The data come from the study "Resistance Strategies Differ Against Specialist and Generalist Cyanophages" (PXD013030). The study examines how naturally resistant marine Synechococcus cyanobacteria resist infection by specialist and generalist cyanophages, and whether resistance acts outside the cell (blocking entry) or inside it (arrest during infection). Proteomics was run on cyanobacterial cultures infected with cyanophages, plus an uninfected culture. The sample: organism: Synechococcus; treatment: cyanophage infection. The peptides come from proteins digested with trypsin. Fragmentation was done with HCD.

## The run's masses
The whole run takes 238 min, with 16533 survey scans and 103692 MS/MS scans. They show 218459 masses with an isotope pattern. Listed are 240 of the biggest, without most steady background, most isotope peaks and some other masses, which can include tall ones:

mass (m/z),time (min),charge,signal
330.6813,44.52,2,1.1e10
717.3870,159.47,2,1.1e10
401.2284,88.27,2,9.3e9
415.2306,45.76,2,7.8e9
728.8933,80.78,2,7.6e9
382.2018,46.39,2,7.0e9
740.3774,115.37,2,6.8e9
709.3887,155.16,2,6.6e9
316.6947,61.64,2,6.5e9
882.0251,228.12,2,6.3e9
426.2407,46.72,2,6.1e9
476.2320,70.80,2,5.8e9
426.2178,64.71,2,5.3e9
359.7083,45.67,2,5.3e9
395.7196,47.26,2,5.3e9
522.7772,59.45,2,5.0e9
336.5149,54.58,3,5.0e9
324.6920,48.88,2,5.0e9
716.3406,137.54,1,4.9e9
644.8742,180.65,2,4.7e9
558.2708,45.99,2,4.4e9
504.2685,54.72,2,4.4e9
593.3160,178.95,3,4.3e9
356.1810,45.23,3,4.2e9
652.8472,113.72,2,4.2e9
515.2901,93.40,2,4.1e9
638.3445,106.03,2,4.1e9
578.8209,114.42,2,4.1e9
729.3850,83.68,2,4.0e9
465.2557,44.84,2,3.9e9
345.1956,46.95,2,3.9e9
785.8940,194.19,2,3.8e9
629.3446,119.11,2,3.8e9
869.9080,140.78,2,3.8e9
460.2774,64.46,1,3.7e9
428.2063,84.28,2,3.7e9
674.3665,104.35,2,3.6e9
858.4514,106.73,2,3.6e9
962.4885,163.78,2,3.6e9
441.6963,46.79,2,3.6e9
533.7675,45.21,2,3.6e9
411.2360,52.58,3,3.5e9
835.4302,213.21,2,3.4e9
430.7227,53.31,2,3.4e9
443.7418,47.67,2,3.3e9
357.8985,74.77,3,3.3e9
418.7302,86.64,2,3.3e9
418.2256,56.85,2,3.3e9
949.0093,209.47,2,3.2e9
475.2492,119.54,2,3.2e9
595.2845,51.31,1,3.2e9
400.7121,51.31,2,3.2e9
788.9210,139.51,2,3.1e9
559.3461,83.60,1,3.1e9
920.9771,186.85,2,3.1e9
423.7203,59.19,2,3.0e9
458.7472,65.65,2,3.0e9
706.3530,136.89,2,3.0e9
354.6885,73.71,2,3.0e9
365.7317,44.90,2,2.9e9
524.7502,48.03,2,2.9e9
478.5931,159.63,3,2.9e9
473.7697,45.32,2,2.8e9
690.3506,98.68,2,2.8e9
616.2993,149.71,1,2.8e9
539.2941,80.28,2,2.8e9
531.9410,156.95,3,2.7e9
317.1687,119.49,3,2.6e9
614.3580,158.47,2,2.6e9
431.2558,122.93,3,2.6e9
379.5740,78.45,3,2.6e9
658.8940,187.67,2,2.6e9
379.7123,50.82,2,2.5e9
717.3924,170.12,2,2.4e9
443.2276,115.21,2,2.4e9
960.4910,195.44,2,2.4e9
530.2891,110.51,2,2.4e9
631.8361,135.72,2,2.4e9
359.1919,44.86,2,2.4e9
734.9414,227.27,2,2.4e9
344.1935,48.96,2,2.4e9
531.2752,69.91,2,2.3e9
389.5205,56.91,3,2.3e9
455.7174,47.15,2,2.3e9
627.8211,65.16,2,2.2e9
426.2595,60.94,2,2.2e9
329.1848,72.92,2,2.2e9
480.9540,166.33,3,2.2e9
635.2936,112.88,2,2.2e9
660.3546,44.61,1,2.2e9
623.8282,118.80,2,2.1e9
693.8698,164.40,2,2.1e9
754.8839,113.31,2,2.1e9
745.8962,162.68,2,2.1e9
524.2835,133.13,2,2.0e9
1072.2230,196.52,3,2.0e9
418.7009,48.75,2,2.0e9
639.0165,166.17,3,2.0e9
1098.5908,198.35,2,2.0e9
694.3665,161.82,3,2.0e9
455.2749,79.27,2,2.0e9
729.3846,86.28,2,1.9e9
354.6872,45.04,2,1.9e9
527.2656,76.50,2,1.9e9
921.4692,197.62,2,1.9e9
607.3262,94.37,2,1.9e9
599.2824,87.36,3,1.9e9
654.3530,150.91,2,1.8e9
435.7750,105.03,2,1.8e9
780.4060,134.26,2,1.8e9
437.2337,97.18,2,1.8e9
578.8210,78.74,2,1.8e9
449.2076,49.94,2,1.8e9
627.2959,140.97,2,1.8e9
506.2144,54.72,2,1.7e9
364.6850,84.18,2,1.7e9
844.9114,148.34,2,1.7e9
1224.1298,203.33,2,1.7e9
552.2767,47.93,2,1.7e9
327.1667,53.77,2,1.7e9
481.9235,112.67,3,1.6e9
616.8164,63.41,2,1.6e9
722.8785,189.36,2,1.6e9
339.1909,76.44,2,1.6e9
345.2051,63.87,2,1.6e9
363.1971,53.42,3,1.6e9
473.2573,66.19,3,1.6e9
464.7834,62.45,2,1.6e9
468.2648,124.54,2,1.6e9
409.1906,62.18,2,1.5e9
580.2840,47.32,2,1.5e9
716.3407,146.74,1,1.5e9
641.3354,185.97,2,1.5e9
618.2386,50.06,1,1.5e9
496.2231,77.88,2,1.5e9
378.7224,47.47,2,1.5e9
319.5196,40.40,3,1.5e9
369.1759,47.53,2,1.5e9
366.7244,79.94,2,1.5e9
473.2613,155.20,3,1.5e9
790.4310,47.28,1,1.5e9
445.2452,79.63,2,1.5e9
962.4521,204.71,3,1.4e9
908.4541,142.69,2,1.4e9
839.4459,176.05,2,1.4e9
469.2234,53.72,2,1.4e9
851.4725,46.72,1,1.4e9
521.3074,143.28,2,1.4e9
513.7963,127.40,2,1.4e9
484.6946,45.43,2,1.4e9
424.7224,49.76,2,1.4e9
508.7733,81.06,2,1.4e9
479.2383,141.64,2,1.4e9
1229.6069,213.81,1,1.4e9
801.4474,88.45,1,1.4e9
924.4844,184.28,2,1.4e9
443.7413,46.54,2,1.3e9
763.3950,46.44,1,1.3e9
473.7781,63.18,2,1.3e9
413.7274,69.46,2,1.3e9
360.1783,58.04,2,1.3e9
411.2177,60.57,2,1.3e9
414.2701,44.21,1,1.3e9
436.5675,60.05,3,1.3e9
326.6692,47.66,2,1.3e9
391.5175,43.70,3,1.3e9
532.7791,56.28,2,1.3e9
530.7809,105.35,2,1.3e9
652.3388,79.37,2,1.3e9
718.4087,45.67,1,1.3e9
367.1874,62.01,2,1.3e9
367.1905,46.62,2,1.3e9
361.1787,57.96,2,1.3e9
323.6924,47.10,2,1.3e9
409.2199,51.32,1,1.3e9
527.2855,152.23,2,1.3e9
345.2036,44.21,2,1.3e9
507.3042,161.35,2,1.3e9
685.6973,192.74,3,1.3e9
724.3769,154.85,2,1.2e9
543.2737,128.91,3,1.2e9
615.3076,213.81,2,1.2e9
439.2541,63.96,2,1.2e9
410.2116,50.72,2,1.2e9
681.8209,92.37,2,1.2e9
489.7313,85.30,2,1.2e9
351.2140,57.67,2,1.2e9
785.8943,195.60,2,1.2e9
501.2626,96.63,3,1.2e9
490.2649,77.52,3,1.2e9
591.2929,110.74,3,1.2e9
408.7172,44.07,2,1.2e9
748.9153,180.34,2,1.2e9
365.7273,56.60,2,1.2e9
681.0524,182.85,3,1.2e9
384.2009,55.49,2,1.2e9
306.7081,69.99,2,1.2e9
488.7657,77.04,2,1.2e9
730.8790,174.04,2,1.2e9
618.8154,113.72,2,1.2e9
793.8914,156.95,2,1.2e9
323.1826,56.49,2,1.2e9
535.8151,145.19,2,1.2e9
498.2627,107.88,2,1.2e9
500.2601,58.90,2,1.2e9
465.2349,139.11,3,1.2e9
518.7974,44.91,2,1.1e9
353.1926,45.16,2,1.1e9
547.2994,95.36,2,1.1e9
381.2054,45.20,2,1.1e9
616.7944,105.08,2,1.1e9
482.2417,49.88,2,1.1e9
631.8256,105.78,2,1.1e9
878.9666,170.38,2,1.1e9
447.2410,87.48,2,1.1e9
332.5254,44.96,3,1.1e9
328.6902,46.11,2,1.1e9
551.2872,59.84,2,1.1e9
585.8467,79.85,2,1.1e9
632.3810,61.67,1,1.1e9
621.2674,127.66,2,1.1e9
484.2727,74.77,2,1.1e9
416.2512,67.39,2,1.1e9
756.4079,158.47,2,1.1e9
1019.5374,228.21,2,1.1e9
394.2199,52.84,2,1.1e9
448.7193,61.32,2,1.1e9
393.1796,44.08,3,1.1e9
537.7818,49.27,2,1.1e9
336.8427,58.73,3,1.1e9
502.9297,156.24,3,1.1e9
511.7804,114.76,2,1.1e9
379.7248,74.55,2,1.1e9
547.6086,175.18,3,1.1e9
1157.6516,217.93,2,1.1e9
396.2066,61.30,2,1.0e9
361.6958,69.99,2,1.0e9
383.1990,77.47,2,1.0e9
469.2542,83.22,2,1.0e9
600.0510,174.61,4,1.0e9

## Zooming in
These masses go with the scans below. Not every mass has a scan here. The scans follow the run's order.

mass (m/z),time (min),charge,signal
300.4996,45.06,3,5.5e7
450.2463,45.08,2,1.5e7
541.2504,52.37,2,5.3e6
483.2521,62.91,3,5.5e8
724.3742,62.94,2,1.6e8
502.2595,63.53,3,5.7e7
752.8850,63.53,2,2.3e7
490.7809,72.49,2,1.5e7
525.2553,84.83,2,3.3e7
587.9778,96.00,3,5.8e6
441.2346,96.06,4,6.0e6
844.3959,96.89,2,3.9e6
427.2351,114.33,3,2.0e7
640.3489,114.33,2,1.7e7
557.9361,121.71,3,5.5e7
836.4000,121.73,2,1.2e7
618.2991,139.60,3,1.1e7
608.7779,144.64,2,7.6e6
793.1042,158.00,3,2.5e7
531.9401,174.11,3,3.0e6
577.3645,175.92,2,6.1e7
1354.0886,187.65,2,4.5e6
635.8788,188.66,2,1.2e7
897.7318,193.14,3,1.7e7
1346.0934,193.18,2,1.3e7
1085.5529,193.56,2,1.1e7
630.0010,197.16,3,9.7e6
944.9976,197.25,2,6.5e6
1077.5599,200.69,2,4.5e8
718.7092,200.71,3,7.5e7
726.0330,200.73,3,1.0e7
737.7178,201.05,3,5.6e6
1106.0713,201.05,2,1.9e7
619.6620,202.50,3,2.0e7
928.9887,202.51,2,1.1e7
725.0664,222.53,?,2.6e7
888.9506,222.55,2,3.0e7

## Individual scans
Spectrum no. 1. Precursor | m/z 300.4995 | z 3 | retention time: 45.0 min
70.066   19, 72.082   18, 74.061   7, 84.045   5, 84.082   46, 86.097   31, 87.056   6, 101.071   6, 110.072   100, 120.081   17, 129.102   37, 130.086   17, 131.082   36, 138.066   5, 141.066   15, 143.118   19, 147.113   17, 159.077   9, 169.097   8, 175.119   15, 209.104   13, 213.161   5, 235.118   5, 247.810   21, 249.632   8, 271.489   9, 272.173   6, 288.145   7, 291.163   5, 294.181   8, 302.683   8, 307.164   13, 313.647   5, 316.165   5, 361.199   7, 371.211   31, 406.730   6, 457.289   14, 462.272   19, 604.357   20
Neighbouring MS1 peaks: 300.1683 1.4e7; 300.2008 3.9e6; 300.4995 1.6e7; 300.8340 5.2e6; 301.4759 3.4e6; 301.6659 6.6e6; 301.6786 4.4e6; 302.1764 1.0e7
Ranked matches:
#1 SAHFGRPK | almost certain
Peak identities: immonium P (70.07), y1++ (74.06), immonium K-NH3 (84.08), immonium H (110.07), immonium F (120.08), y1-H2O (129.10), y1-NH3 (130.09), a2 (131.08), b2-H2O (141.07), y1 (147.11), b2 (159.08), internal AH (209.10), y6+++ (247.81), y7+++ (271.49), y5++ (302.68), internal FGR (361.20), y6++ (371.21), y7++ (406.73), y4 (457.29), y5 (604.36)

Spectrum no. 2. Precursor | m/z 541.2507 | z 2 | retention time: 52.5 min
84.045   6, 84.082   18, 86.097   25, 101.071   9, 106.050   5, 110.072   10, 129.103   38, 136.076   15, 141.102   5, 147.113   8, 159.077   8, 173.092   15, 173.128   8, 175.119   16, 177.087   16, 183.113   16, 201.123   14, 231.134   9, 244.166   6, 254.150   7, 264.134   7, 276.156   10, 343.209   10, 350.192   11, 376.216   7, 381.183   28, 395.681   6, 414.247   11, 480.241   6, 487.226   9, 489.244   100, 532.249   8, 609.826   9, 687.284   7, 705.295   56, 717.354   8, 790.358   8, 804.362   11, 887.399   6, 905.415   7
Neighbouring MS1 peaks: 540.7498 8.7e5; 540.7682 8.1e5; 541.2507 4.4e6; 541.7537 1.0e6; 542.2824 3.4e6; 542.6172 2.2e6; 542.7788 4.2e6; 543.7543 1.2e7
Ranked matches:
#1 GRSDAW(diox)VTAS | highly likely
Peak identities: y1 (106.05), y2-H2O (159.08), y2 (177.09), b5 (487.23), precursor-H2O++ (532.25), b6-H2O (687.28), b6 (705.30), b7 (804.36), b8-H2O (887.40), b8 (905.42)

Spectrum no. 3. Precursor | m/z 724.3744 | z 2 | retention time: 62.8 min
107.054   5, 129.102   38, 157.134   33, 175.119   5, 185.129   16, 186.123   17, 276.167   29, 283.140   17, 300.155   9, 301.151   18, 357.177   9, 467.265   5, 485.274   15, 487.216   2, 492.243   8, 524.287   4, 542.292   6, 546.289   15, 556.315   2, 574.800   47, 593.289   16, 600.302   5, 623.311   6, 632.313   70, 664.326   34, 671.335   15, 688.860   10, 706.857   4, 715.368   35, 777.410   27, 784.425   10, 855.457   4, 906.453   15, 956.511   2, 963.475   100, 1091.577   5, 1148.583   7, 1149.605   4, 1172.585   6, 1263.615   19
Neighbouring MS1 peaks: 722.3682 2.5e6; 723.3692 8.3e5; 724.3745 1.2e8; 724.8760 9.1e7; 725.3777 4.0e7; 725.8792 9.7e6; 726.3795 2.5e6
Ranked matches:
#1 AIDGKGEIATSETR | almost certain
Peak identities: a2 (157.13), y1 (175.12), b2 (185.13), internal GK (186.12), y2 (276.17), b3 (300.16), internal DGK (301.15), b4 (357.18), b5-H2O (467.27), b5 (485.27), y4 (492.24), b6-H2O (524.29), b6 (542.29), y10++ (546.29), y11++ (574.80), y5 (593.29), y12-H2O++ (623.31), y12++ (632.31), y6 (664.33), b7 (671.34), y13++ (688.86), precursor-H2O++ (715.37), y7 (777.41), b8 (784.43), b9 (855.46), y8 (906.45), b10 (956.51), y9 (963.48), y10 (1091.58), y11 (1148.58), b12 (1172.59), y12 (1263.62)

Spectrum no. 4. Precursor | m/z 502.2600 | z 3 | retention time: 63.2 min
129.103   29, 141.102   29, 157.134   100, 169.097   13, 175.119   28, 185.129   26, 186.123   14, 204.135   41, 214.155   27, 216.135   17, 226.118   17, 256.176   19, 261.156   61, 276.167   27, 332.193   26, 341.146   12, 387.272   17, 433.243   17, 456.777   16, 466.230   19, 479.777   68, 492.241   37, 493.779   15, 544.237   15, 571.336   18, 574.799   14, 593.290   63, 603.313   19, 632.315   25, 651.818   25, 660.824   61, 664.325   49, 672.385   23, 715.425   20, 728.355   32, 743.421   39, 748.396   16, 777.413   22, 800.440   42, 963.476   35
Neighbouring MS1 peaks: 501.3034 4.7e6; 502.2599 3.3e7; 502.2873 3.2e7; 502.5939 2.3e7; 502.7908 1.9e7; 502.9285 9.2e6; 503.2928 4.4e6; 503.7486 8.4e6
Relative to scan 3, the neutral mass is about 57.02 Da heavier. The peaks in common include that scan's b2, y1, y2, y4, y5, y6, y7 and y9. Shifted by that mass, divided by the ion's charge: scan 3's b7 to 728.36, y10++ to 574.80, y11++ to 603.31, y12++ to 660.82.
Ranked matches:
#1 AIDGK(cam)GEIATSETR | more likely than not
Peak identities: a2 (157.13), y1 (175.12), b2 (185.13), y2 (276.17), y4 (492.24), y10++ (574.80), y5 (593.29), y11++ (603.31), y12-H2O++ (651.82), y12++ (660.82), y6 (664.33), b7 (728.36), y7 (777.41), y9 (963.48)

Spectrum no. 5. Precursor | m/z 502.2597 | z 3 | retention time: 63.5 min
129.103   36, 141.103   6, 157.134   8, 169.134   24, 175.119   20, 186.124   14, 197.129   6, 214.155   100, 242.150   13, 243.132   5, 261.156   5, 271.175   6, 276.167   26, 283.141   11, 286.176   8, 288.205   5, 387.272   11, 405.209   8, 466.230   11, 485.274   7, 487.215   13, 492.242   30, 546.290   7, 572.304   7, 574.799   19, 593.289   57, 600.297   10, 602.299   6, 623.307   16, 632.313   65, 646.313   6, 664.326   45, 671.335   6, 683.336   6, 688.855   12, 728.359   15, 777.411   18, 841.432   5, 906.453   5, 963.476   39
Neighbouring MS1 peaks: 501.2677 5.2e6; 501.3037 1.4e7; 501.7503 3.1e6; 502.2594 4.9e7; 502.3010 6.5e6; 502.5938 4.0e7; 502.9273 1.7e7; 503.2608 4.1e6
Against scan 3, this peptide measures about 57.02 Da heavier. The peaks in common include scan 3's y6, y7, y8, y9, y10++, y11++, y12++ and y13++. Shifted by that mass: scan 3's b2 to 242.15, b7 to 728.36.
Ranked matches:
#1 (cam)-AIDGKGEIATSETR | highly likely
Peak identities: y1 (175.12), internal GK (186.12), a2 (214.16), b2 (242.15), internal EI (243.13), y2 (276.17), internal IAT (286.18), y3 (405.21), y4 (492.24), y10++ (546.29), y11++ (574.80), y5 (593.29), y12-H2O++ (623.31), y12++ (632.31), y6-H2O (646.31), y6 (664.33), y13++ (688.86), b7 (728.36), y7 (777.41), y8 (906.45), y9 (963.48)

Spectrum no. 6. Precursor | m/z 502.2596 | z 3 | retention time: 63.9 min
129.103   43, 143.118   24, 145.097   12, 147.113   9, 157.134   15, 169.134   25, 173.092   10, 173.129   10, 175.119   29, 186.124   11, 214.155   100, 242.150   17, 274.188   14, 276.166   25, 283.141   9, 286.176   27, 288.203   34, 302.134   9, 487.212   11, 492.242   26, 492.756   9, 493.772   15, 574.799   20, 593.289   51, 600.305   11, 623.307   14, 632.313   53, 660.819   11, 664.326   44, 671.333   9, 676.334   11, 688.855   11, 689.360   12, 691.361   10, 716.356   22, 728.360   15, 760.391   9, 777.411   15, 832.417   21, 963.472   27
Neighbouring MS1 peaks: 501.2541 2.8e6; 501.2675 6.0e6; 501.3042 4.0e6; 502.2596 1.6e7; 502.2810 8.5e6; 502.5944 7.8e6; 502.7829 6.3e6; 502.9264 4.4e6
Same precursor as scan 5 and at about the same time. The peaks in common include scan 5's y4, y5, y6, y7, y9, y11++, y12++ and y13++.
Ranked matches:
#1 (cam)-AIDGKGEIATSETR | more likely than not
Peak identities: internal AT-CO (145.10), internal AT (173.09), y1 (175.12), internal GK (186.12), a2 (214.16), b2 (242.15), y2 (276.17), internal IAT (286.18), y4 (492.24), y11++ (574.80), y5 (593.29), y12-H2O++ (623.31), y12++ (632.31), y6 (664.33), y13++ (688.86), y13++ iso1 (689.36), b7 (728.36), y7-NH3 (760.39), y7 (777.41), y9 (963.47)

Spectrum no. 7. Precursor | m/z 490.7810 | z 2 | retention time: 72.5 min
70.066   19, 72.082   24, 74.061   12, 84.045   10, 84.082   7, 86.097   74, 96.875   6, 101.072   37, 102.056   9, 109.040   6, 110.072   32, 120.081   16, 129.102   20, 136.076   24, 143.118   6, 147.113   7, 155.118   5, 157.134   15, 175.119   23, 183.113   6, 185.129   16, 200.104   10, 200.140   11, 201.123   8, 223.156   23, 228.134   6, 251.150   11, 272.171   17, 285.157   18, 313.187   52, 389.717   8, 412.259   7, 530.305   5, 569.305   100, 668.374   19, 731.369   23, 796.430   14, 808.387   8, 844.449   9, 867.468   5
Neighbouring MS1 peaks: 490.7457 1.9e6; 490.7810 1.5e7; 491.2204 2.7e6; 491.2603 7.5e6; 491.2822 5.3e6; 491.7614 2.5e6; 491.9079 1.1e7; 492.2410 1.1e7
Ranked matches:
#1 IAQVPAEPR | almost certain
Peak identities: immonium P (70.07), immonium V (72.08), immonium E-H2O (84.05), immonium L/I (86.10), immonium Q (101.07), immonium E (102.06), a2 (157.13), y1 (175.12), b2 (185.13), internal AQ (200.10), internal QV-CO (200.14), internal QV (228.13), y2 (272.17), y5++ (285.16), b3 (313.19), y7-H2O++ (389.72), b4 (412.26), y5 (569.31), y6 (668.37), y7 (796.43), y8 (867.47)

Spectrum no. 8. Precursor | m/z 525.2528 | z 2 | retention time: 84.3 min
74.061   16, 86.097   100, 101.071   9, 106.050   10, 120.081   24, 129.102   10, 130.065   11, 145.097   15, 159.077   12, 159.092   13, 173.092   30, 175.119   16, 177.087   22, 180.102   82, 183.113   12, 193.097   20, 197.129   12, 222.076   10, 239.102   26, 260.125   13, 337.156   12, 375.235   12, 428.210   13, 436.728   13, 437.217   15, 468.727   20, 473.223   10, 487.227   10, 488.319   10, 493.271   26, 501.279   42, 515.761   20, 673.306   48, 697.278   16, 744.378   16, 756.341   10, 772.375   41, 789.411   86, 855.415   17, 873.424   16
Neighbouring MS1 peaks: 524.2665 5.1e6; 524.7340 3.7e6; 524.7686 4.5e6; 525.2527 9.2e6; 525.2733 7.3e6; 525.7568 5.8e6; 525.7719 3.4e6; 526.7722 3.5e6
Compared with scan 2, the neutral mass is about 32.00 Da lighter. Recurring here: that scan's b5, y1 and y2. Shifted by that mass: that scan's b6 to 673.31, b7 to 772.38, b8 to 873.42.
Ranked matches:
#1 GRSDAWVTAS | more likely than not
Peak identities: immonium T (74.06), y1 (106.05), y2-H2O (159.08), immonium W (159.09), y2 (177.09), y3-H2O (260.13), b6++ (337.16), b8-H2O++ (428.21), b8++ (437.22), b5 (487.23), b6 (673.31), a7 (744.38), b7 (772.38), b8-H2O (855.42), b8 (873.42)

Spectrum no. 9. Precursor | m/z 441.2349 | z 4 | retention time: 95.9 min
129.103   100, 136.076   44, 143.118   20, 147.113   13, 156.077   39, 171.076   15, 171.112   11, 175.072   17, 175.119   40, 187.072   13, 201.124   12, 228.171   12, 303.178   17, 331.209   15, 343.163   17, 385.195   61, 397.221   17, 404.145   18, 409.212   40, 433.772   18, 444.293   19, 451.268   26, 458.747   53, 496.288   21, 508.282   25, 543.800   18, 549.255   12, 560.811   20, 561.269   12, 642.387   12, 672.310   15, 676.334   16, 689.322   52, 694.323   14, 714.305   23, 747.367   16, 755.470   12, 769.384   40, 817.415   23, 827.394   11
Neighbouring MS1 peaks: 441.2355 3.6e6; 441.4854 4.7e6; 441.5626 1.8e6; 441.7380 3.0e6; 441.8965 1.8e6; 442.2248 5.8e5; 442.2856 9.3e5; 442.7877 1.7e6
Ranked matches:
#1 VKGEFDAVVKQEEQR | almost certain
Peak identities: y1 (175.12), b2 (228.17), y2 (303.18), y6++ (409.21), y7++ (458.75), y8++ (508.28), y9++ (543.80), y4 (561.27), b6 (676.33), y5 (689.32), b7 (747.37), y6 (817.42)

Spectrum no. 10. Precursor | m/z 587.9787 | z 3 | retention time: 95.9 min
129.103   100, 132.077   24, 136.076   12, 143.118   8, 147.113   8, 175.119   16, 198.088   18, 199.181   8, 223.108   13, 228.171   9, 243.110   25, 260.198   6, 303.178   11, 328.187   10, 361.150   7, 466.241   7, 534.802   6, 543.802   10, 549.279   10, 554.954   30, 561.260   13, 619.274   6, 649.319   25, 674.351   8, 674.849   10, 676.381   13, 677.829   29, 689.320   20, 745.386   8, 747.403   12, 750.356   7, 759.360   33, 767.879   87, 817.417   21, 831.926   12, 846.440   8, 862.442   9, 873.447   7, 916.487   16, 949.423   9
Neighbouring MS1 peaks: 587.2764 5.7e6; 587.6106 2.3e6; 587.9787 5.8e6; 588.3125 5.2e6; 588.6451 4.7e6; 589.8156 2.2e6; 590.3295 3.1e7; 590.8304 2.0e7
Same neutral mass as scan 9, in a different charge state and at about the same time. Shared peaks include scan 9's b2, y1, y2, y4, y5, y6 and y9++.
Ranked matches:
#1 VKGEFDAVVKQEEQR | almost certain
Peak identities: y1 (175.12), b2 (228.17), y2 (303.18), y9++ (543.80), y14+++ (554.95), y4 (561.26), y11++ (674.85), y5 (689.32), y13-NH3++ (759.36), y13++ (767.88), y6 (817.42), y14++ (831.93), b8 (846.44), y7 (916.49)

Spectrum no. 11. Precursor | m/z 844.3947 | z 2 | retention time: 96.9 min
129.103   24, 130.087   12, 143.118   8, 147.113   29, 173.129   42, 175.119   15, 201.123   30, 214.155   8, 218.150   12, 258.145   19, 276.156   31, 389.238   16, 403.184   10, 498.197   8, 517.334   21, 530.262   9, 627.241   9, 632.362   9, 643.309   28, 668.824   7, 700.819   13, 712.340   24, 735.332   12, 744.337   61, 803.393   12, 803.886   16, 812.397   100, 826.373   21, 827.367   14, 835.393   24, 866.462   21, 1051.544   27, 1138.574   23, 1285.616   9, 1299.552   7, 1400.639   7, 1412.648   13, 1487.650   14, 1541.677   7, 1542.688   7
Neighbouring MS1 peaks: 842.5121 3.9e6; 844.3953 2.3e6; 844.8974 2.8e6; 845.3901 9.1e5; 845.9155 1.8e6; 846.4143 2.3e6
Ranked matches:
#1 SLSDM(ox)SGQSFDKIEK | almost certain
Peak identities: y1-H2O (129.10), y1-NH3 (130.09), y1 (147.11), a2 (173.13), b2 (201.12), y2-H2O (258.15), y2 (276.16), y3 (389.24), b4 (403.18), y4 (517.33), y5 (632.36), y11++ (643.31), y12-CH4SO++ (668.82), y12++ (700.82), y13-CH4SO++ (712.34), y13-H2O++ (735.33), y13++ (744.34), precursor-CH4SO++ (812.40), precursor-H2O++ (835.39), y7 (866.46), y9 (1051.54), y10 (1138.57), y11 (1285.62), b12 (1299.55), y12 (1400.64), b13 (1412.65), b14 (1541.68), b14 iso1 (1542.69)

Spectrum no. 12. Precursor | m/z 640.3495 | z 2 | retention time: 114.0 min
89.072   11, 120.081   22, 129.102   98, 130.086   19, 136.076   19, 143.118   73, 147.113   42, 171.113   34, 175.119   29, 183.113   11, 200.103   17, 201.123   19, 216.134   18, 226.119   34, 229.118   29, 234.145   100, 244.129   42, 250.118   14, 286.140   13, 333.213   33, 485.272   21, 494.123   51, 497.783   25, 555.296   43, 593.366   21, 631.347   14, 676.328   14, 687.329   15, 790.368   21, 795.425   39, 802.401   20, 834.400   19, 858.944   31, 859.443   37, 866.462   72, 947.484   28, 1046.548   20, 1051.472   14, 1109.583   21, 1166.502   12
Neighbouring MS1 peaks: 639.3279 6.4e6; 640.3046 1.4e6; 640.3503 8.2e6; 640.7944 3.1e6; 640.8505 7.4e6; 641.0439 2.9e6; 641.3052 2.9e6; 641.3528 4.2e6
Ranked matches:
#1 GIDKASDFLVSK | almost certain
Peak identities: immonium F (120.08), y1-H2O (129.10), y1-NH3 (130.09), a2 (143.12), y1 (147.11), b2 (171.11), internal ID-CO (201.12), y2-H2O (216.13), internal ID (229.12), y2 (234.15), internal DK (244.13), b3 (286.14), y3 (333.21), b5 (485.27), y9++ (497.78), y10++ (555.30), y5 (593.37), precursor-H2O++ (631.35), b7 (687.33), y7 (795.43), b8 (834.40), y8 (866.46), b9 (947.48), b10 (1046.55), y10 (1109.58)

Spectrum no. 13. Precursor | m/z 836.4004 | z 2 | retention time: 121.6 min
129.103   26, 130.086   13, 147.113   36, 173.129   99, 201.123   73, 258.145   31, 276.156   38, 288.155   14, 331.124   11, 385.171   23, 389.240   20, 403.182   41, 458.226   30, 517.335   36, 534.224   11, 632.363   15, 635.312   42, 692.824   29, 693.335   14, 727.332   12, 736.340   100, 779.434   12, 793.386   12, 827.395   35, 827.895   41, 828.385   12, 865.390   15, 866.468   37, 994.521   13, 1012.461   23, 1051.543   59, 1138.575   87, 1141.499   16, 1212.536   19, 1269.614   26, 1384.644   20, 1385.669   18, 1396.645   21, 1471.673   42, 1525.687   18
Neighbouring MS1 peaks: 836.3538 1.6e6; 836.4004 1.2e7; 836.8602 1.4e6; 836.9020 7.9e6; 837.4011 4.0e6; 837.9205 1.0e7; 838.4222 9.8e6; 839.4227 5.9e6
Relative to scan 11, the neutral mass is about 15.99 Da lighter. Recurring here: scan 11's y1, y2, y3, y4, y5, y7, y9 and y10. Shifted by that mass, divided by the ion's charge: scan 11's b13 to 1396.65, b14 to 1525.69, y11 to 1269.61, y11++ to 635.31, y12 to 1384.64.
Ranked matches:
#1 SLSDMSGQSFDKIEK | almost certain
Peak identities: y1-H2O (129.10), y1-NH3 (130.09), y1 (147.11), a2 (173.13), b2 (201.12), y2-H2O (258.15), y2 (276.16), b3 (288.16), b4-H2O (385.17), y3 (389.24), b4 (403.18), y4 (517.34), b5 (534.22), y5 (632.36), y11++ (635.31), y12++ (692.82), y13-H2O++ (727.33), y13++ (736.34), y6 (779.43), precursor-H2O++ (827.40), precursor-H2O++ iso1 (827.90), y7 (866.47), y8 (994.52), y9 (1051.54), y10 (1138.58), y11 (1269.61), y12 (1384.64), b13 (1396.65), y13 (1471.67), b14 (1525.69)

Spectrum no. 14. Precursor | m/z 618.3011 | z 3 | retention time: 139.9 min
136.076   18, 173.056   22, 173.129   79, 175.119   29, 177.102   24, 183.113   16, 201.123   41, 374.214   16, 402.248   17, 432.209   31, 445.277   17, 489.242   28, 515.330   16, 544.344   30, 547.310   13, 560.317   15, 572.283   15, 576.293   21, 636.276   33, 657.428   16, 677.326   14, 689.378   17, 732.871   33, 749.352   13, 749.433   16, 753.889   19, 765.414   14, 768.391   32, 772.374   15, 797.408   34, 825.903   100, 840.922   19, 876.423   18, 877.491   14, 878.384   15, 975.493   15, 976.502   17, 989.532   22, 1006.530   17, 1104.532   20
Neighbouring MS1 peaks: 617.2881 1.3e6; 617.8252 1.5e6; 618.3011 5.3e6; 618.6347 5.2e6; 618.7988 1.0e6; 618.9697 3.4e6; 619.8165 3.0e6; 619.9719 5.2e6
Ranked matches:
#1 DGSSYRPLVELM(ox)DQAR | almost certain
Peak identities: immonium Y (136.08), b2 (173.06), y1 (175.12), y3 (374.21), y4 (489.24), y5 (636.28), y12++ (753.89), y13++ (797.41), y14++ (840.92), b8 (876.42), b9 (975.49), b9 iso1 (976.50), b10 (1104.53)

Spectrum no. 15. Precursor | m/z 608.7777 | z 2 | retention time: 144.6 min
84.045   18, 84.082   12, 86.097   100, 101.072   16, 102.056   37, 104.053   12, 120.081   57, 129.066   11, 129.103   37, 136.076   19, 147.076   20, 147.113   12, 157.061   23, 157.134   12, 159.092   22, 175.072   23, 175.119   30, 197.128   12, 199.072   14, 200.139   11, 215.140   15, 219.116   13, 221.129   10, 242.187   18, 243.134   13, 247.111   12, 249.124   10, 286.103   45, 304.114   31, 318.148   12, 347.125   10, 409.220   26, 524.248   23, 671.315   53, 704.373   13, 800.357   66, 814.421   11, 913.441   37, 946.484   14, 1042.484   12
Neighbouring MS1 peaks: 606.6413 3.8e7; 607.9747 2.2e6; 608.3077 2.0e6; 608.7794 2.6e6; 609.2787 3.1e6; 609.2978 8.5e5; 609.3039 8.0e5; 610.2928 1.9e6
Ranked matches:
#1 SSELEFDSFR | almost certain
Peak identities: immonium E-H2O (84.05), immonium L/I (86.10), immonium E (102.06), immonium F (120.08), a2 (147.08), b2-H2O (157.06), b2 (175.07), y1 (175.12), internal EL-CO (215.14), internal EL (243.13), b3-H2O (286.10), b3 (304.11), y3 (409.22), y4 (524.25), y5 (671.32), y6 (800.36), y7 (913.44), y8 (1042.48)

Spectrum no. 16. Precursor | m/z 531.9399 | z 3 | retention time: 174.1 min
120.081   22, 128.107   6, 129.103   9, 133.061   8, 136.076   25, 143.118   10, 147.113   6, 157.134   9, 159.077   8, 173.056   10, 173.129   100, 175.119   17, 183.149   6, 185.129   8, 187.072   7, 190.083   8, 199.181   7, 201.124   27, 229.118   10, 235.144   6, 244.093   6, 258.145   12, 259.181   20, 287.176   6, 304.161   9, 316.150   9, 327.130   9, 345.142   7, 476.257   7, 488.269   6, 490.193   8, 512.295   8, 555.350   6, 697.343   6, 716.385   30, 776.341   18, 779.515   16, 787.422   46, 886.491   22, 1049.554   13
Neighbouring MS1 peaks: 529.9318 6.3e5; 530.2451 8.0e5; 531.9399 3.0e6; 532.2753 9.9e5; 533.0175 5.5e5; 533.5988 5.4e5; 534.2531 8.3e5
Ranked matches: unknown

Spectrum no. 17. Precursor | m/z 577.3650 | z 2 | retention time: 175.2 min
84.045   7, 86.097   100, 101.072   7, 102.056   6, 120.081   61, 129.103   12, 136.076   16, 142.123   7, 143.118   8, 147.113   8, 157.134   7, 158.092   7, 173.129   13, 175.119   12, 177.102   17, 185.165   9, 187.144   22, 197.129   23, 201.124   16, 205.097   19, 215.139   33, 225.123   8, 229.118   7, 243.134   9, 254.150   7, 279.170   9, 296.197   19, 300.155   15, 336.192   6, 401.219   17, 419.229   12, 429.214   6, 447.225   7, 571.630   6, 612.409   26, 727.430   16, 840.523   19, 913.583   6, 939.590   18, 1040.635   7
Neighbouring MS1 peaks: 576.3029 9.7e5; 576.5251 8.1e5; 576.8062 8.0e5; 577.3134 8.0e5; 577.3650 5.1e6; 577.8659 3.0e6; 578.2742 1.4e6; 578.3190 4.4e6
Ranked matches:
#1 ITVLDPIALAK | almost certain
Peak identities: immonium L/I (86.10), y1-H2O (129.10), y1 (147.11), a2 (187.14), b2-H2O (197.13), y2-NH3 (201.12), b2 (215.14), internal LD (229.12), b3-H2O (296.20), y6 (612.41), y7 (727.43), y8 (840.52), y9 (939.59), y10 (1040.64)

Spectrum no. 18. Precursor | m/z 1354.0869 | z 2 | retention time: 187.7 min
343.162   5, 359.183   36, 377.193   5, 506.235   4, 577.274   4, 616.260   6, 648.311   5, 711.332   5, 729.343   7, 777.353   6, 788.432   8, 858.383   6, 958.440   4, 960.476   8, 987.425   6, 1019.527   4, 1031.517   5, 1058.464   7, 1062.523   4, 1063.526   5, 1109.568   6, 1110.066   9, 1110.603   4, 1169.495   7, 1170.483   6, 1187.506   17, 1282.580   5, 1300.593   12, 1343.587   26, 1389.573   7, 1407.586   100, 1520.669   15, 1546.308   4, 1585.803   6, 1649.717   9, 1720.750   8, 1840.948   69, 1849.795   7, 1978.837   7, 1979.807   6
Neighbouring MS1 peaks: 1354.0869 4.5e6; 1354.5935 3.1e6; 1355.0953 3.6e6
Ranked matches:
#1 NDLGTDIEEAEIPAEM(ox)ADEAAEW(ox)R | more likely than not
Peak identities: b3 (343.16), y2-H2O (359.18), y2 (377.19), y3 (506.24), y4 (577.27), b6 (616.26), y5 (648.31), b7-H2O (711.33), b7 (729.34), y6 (777.35), b8 (858.38), b9 (987.43), b10 (1058.46), b11-H2O (1169.50), b11-NH3 (1170.48), b11 (1187.51), b12-H2O (1282.58), b12 (1300.59), y12-CH4SO (1343.59), y12-H2O (1389.57), y12 (1407.59), y13 (1520.67), y14 (1649.72), y15 (1720.75), y16 (1849.80), y17 (1978.84)

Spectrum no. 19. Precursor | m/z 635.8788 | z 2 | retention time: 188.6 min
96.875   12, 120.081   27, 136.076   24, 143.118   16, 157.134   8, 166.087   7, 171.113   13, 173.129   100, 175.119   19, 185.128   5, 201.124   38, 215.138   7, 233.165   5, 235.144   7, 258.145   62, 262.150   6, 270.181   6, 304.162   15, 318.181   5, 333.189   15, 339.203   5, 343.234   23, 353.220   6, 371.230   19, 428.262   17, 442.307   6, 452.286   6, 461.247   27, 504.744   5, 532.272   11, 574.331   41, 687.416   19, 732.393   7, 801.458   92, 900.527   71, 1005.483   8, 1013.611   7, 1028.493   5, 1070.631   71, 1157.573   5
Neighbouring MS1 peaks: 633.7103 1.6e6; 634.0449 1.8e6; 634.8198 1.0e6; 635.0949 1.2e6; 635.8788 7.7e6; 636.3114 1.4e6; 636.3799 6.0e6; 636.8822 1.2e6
Ranked matches:
#1 SIGLVNLLQASR | almost certain
Peak identities: internal IG-CO (143.12), internal IG (171.11), a2 (173.13), y1 (175.12), b2 (201.12), b3 (258.15), y2 (262.15), internal GLV (270.18), y3 (333.19), a4 (343.23), b4-H2O (353.22), b4 (371.23), b5-H2O (452.29), y4 (461.25), y5 (574.33), y6 (687.42), y7 (801.46), y8 (900.53), y9 (1013.61), y10 (1070.63)

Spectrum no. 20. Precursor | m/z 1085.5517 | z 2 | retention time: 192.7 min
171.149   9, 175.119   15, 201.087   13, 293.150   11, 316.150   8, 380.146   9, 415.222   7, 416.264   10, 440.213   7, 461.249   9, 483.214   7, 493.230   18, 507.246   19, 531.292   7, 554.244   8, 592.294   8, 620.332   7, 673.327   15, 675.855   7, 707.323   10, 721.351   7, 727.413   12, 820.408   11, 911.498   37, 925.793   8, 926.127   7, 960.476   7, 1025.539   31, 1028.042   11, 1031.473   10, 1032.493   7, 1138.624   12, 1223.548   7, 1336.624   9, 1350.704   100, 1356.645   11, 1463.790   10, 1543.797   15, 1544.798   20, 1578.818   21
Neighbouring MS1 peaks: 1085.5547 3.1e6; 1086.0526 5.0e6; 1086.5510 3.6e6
Ranked matches: no confident match

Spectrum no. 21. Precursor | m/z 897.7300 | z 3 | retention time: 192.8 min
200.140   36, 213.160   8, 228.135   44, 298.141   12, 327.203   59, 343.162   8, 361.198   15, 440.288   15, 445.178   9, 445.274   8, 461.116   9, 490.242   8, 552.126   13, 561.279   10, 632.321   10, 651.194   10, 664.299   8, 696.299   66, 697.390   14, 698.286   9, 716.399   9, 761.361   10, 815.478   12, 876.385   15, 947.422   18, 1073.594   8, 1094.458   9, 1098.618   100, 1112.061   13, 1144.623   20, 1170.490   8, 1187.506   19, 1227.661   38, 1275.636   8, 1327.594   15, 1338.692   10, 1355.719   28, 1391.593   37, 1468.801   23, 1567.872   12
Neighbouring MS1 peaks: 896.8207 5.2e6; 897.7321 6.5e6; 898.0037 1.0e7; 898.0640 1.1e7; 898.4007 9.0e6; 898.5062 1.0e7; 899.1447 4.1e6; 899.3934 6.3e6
Ranked matches:
#1 NDLGTDIEEAEIPAEM(ox)ADEAAEWR | highly likely
Peak identities: internal PAE (298.14), b3 (343.16), y2 (361.20), internal PAEM(ox) (445.18), y3 (490.24), y4 (561.28), y5 (632.32), y12-CH4SO++ (664.30), y12++ (696.30), y6 (761.36), y7 (876.39), y8 (947.42), y9 (1094.46), b11-NH3 (1170.49), b11 (1187.51), y12-CH4SO (1327.59), y12 (1391.59)

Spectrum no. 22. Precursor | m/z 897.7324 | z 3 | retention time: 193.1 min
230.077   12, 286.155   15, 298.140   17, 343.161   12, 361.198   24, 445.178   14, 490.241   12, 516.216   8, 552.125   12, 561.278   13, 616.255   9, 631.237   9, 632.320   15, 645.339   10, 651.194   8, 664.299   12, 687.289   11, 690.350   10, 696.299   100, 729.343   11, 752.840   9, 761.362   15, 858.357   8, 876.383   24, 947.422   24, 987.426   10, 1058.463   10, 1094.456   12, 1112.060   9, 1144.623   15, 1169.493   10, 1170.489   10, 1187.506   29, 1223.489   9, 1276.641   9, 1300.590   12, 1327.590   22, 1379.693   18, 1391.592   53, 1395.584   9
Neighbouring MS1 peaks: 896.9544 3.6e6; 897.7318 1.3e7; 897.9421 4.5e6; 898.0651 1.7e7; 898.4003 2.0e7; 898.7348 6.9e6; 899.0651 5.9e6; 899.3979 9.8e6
The same precursor as scan 21 and at about the same time. Recurring here: that scan's y4, y5, y6, y7, y8, y9, y12 and y12++.
Ranked matches:
#1 NDLGTDIEEAEIPAEM(ox)ADEAAEWR | almost certain
Peak identities: b2 (230.08), internal PAE (298.14), b3 (343.16), y2 (361.20), internal PAEM(ox) (445.18), y3 (490.24), internal PAEM(ox)A (516.22), y4 (561.28), b6 (616.26), internal PAEM(ox)AD (631.24), y5 (632.32), y12-CH4SO++ (664.30), y12-H2O++ (687.29), y12++ (696.30), b7 (729.34), y13++ (752.84), y6 (761.36), y7 (876.38), y8 (947.42), b9 (987.43), b10 (1058.46), y9 (1094.46), b11-H2O (1169.49), b11-NH3 (1170.49), b11 (1187.51), y10 (1223.49), b12 (1300.59), y12-CH4SO (1327.59), y12 (1391.59)

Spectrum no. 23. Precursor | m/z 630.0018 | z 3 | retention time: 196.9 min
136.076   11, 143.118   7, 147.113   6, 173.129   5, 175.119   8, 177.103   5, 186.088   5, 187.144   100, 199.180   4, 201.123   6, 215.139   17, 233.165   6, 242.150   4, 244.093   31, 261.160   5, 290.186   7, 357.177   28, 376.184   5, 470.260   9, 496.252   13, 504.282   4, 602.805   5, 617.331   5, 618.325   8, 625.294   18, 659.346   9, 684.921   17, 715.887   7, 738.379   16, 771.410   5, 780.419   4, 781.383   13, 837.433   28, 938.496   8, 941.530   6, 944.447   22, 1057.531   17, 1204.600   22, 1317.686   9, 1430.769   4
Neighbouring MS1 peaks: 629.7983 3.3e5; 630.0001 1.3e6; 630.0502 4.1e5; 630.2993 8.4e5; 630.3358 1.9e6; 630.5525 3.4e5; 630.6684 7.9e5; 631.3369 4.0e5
Ranked matches:
#1 TLDQLLFLYYNKNDK | almost certain
Peak identities: immonium Y (136.08), y1 (147.11), a2 (187.14), b2 (215.14), internal LF-CO (233.17), internal QL (242.15), internal DQ (244.09), internal LF (261.16), internal LDQ (357.18), y3 (376.18), internal LDQL (470.26), y4 (504.28), y9++ (602.81), y5 (618.33), y10++ (659.35), y11++ (715.89), y12-NH3++ (771.41), y6 (781.38), y13++ (837.43), y7 (944.45), y8 (1057.53), y9 (1204.60), y10 (1317.69), y11 (1430.77)

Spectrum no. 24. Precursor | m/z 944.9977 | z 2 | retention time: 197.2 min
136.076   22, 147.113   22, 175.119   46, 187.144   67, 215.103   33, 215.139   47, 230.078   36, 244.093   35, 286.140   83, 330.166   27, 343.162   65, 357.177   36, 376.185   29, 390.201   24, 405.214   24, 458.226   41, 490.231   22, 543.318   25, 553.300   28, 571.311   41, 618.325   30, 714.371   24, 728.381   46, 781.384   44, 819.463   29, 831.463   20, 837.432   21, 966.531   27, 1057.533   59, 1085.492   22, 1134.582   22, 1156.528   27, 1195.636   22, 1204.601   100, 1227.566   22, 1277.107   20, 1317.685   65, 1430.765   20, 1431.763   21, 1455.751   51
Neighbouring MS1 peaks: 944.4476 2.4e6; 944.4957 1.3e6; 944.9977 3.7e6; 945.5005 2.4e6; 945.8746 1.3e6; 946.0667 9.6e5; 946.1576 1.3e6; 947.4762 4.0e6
Ranked matches:
#1 TLDQLLFLYYNKNDK isolated at M+1 | almost certain
Peak identities: immonium Y (136.08), y1 (147.11), a2 (187.14), b2 (215.14), internal ND (230.08), internal DQ (244.09), b3 (330.17), internal LDQ (357.18), y3 (376.19), b4 (458.23), a5 (543.32), b5-H2O (553.30), b5 (571.31), y5 (618.33), y6 (781.38), b7 (831.46), y13++ (837.43), y8 (1057.53), y9 (1204.60), y10 (1317.69), y11 (1430.77), y11 iso1 (1431.76)

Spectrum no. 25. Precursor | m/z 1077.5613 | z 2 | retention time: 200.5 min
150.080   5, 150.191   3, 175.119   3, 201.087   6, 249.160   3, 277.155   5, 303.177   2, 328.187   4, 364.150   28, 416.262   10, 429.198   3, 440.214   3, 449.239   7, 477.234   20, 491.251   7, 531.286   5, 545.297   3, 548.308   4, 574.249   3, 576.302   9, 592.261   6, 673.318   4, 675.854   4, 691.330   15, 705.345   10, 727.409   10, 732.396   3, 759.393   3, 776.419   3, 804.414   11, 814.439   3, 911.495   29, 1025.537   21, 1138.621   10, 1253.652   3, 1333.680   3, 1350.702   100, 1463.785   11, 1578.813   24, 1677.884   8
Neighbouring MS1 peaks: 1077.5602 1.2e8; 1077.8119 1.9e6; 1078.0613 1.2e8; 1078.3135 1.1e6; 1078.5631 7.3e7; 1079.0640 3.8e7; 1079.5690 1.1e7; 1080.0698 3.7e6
Ranked matches:
#1 AEYLVDLPDINPSPVDLQR | almost certain
Peak identities: y1 (175.12), b2 (201.09), internal YL-CO (249.16), internal YL (277.16), y2 (303.18), internal LVD (328.19), b3 (364.15), y3 (416.26), internal PDIN (440.21), a4 (449.24), b4 (477.23), internal YLVD (491.25), y4 (531.29), a5 (548.31), b5 (576.30), b6-H2O (673.32), y12++ (675.85), b6 (691.33), y6 (727.41), y13++ (732.40), a7 (776.42), b7 (804.41), y7 (814.44), y8 (911.50), y9 (1025.54), y10 (1138.62), y11 (1253.65), y12-NH3 (1333.68), y12 (1350.70), y13 (1463.79), y14 (1578.81), y15 (1677.88)

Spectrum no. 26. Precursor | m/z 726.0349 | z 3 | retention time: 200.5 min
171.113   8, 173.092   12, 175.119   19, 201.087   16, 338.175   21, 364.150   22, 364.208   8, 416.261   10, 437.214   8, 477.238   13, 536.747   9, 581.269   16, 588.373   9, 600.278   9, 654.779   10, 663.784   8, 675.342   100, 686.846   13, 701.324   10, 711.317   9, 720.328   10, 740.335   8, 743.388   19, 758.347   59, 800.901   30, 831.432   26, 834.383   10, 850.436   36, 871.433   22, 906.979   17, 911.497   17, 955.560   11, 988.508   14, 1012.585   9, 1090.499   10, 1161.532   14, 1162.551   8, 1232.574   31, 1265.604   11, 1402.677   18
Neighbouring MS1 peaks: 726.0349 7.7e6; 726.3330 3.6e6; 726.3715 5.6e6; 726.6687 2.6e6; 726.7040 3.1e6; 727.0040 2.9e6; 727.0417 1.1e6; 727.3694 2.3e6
Relative to scan 25, this peptide measures about 21.97 Da heavier. Recurring here: that scan's b2, b3, b4, y1, y3 and y8. Shifted by that mass, divided by the ion's charge: that scan's y12++ to 686.85, y13++ to 743.39.
Ranked matches:
#1 AEYLVDLPDINPSPVDLQR with a sodium ion in place of a proton (+21.982 Da); the site is not settled | highly likely
Peak identities: a2 (173.09), y1 (175.12), b2 (201.09), b3 (364.15), y6++ (364.21), y3 (416.26), b4 (477.24), y12++ (686.85), y13++ (743.39), y14++ (800.90), y15++ (850.44), y16++ (906.98), y8 (911.50), y17++ (988.51), b11 (1265.60)

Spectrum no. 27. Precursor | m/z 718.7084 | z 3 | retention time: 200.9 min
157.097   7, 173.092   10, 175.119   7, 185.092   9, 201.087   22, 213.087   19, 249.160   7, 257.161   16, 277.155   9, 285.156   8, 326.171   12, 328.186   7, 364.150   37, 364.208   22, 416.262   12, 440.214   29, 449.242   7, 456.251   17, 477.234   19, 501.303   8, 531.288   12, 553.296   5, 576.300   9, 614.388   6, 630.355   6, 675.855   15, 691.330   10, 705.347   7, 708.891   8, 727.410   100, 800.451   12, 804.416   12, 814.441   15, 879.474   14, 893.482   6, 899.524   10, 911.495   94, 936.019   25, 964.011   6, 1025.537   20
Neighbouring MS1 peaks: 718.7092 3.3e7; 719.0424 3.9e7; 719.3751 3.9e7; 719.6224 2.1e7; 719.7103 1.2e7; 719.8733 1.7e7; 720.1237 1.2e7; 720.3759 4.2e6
The same neutral mass as scan 25, in a different charge state and at about the same time. Recurring here: scan 25's y1, y3, y4, y6, y7, y8, y9 and y12++.
Ranked matches:
#1 AEYLVDLPDINPSPVDLQR | almost certain
Peak identities: internal PS-CO (157.10), a2 (173.09), y1 (175.12), internal PS (185.09), b2 (201.09), internal PD (213.09), internal YL-CO (249.16), internal YL (277.16), internal DLP (326.17), internal LVD (328.19), b3 (364.15), y6++ (364.21), y3 (416.26), internal PDIN (440.21), a4 (449.24), y8++ (456.25), b4 (477.23), y4 (531.29), internal PVDLQ (553.30), b5 (576.30), y5 (630.36), y12++ (675.86), b6 (691.33), y6 (727.41), b7 (804.42), y7 (814.44), y8-H2O (893.48), y8 (911.50), y9 (1025.54)

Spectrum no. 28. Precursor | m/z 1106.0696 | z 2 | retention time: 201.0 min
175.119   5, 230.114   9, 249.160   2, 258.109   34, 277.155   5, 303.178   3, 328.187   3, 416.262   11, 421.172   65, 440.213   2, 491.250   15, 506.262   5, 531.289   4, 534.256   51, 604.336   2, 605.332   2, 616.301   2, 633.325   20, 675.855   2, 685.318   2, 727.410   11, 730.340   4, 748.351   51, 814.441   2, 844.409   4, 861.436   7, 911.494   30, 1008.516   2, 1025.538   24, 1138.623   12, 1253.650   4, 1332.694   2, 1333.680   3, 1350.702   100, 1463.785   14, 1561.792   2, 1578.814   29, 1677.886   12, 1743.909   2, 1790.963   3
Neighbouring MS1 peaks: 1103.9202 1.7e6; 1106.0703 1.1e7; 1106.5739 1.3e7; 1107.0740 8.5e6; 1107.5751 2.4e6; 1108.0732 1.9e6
Compared with scan 25, this peptide measures about 57.02 Da heavier. Recurring here: that scan's y9, y10, y11, y12, y12++, y13, y14 and y15. Shifted by that mass: scan 25's b2 to 258.11, b3 to 421.17, b4 to 534.26, b5 to 633.33, b6 to 748.35.
Ranked matches:
#1 (cam)-AEYLVDLPDINPSPVDLQR | more likely than not
Peak identities: y1 (175.12), a2 (230.11), internal YL-CO (249.16), b2 (258.11), internal YL (277.16), y2 (303.18), internal LVD (328.19), y3 (416.26), b3 (421.17), internal PDIN (440.21), internal YLVD (491.25), a4 (506.26), y4 (531.29), b4 (534.26), a5 (605.33), b5 (633.33), y12++ (675.86), y6 (727.41), b6-H2O (730.34), b6 (748.35), y7 (814.44), b7 (861.44), y8 (911.49), y9-NH3 (1008.52), y9 (1025.54), y10 (1138.62), y11 (1253.65), y12-H2O (1332.69), y12-NH3 (1333.68), y12 (1350.70), y13 (1463.79), y14-NH3 (1561.79), y14 (1578.81), y15 (1677.89), y16 (1790.96)

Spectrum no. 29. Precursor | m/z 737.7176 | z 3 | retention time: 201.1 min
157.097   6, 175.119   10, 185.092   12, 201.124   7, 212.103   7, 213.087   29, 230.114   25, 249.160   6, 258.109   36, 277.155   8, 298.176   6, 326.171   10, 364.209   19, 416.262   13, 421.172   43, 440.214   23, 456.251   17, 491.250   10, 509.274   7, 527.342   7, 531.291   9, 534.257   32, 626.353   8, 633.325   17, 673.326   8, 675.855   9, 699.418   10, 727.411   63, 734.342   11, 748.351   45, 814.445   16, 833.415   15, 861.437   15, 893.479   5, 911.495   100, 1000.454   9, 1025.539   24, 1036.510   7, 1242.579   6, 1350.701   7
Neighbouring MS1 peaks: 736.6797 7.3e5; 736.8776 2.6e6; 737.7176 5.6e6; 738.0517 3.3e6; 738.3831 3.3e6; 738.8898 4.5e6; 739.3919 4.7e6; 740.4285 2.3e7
Relative to scan 25, this peptide measures about 57.02 Da heavier. Recurring here: that scan's y3, y4, y6, y7, y8, y9, y12 and y12++. Shifted by that mass: scan 25's b2 to 258.11, b3 to 421.17, b4 to 534.26, b5 to 633.33, b6 to 748.35.
Ranked matches:
#1 (cam)-AEYLVDLPDINPSPVDLQR | more likely than not
Peak identities: internal PS-CO (157.10), y1 (175.12), internal PS (185.09), internal NP (212.10), internal PD (213.09), a2 (230.11), internal YL-CO (249.16), b2 (258.11), internal YL (277.16), internal DLP (326.17), y6++ (364.21), y3 (416.26), b3 (421.17), internal PDIN (440.21), y8++ (456.25), internal YLVD (491.25), y4 (531.29), b4 (534.26), b5 (633.33), y12++ (675.86), y6 (727.41), b6 (748.35), y7 (814.45), b7 (861.44), y8-H2O (893.48), y8 (911.50), y9 (1025.54), y12 (1350.70)

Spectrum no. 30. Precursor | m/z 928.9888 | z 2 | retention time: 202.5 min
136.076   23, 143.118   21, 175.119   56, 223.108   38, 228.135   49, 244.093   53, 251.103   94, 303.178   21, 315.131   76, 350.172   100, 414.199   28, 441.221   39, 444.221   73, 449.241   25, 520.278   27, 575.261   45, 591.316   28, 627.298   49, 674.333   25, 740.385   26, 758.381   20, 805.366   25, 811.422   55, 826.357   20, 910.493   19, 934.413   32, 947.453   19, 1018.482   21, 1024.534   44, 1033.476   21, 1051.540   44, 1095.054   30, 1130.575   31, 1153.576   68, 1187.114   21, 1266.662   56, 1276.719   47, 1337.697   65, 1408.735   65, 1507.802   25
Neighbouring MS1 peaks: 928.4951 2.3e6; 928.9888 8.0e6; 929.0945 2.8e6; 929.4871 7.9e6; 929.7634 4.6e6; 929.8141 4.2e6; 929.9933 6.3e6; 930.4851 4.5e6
Ranked matches:
#1 SYVVAALENVALWHER | almost certain
Peak identities: immonium Y (136.08), y1 (175.12), a2 (223.11), internal EN (244.09), b2 (251.10), b3 (350.17), internal ENVA (414.20), y3 (441.22), b4 (449.24), b5 (520.28), b6 (591.32), y4 (627.30), y5 (740.39), y6 (811.42), y7 (910.49), y8 (1024.53), y9 (1153.58), y10 (1266.66), y11 (1337.70), y12 (1408.74), y13 (1507.80)

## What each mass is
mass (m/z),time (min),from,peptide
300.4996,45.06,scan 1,SAHFGRPK
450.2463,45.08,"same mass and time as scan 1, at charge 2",SAHFGRPK
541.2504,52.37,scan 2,GRSDAW(diox)VTAS
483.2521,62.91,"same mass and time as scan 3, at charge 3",AIDGKGEIATSETR
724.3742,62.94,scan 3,AIDGKGEIATSETR
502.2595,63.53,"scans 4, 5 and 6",(cam)-AIDGKGEIATSETR
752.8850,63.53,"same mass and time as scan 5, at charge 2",(cam)-AIDGKGEIATSETR
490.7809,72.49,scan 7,IAQVPAEPR
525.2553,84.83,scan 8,GRSDAWVTAS (uncertain)
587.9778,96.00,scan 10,VKGEFDAVVKQEEQR
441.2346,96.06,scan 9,VKGEFDAVVKQEEQR
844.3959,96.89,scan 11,SLSDM(ox)SGQSFDKIEK
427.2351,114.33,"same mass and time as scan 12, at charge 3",GIDKASDFLVSK
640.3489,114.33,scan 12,GIDKASDFLVSK
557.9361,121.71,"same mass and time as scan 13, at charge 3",SLSDMSGQSFDKIEK
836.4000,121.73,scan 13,SLSDMSGQSFDKIEK
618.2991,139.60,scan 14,DGSSYRPLVELM(ox)DQAR
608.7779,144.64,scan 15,SSELEFDSFR
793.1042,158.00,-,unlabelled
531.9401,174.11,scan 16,unlabelled
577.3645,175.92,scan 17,ITVLDPIALAK
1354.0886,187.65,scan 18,NDLGTDIEEAEIPAEM(ox)ADEAAEW(ox)R (uncertain)
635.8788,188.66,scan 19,SIGLVNLLQASR
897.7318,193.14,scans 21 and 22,NDLGTDIEEAEIPAEM(ox)ADEAAEWR
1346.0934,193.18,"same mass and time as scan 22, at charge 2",NDLGTDIEEAEIPAEM(ox)ADEAAEWR
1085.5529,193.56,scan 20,unlabelled
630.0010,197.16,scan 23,TLDQLLFLYYNKNDK
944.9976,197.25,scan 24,TLDQLLFLYYNKNDK isolated at M+1
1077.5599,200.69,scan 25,AEYLVDLPDINPSPVDLQR
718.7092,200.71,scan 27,AEYLVDLPDINPSPVDLQR
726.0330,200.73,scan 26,"AEYLVDLPDINPSPVDLQR, carrying a sodium ion in place of a proton (+21.982 Da) at an undetermined site"
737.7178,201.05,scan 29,(cam)-AEYLVDLPDINPSPVDLQR (uncertain)
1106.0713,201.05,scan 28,(cam)-AEYLVDLPDINPSPVDLQR (uncertain)
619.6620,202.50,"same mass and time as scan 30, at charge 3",SYVVAALENVALWHER
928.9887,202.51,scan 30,SYVVAALENVALWHER
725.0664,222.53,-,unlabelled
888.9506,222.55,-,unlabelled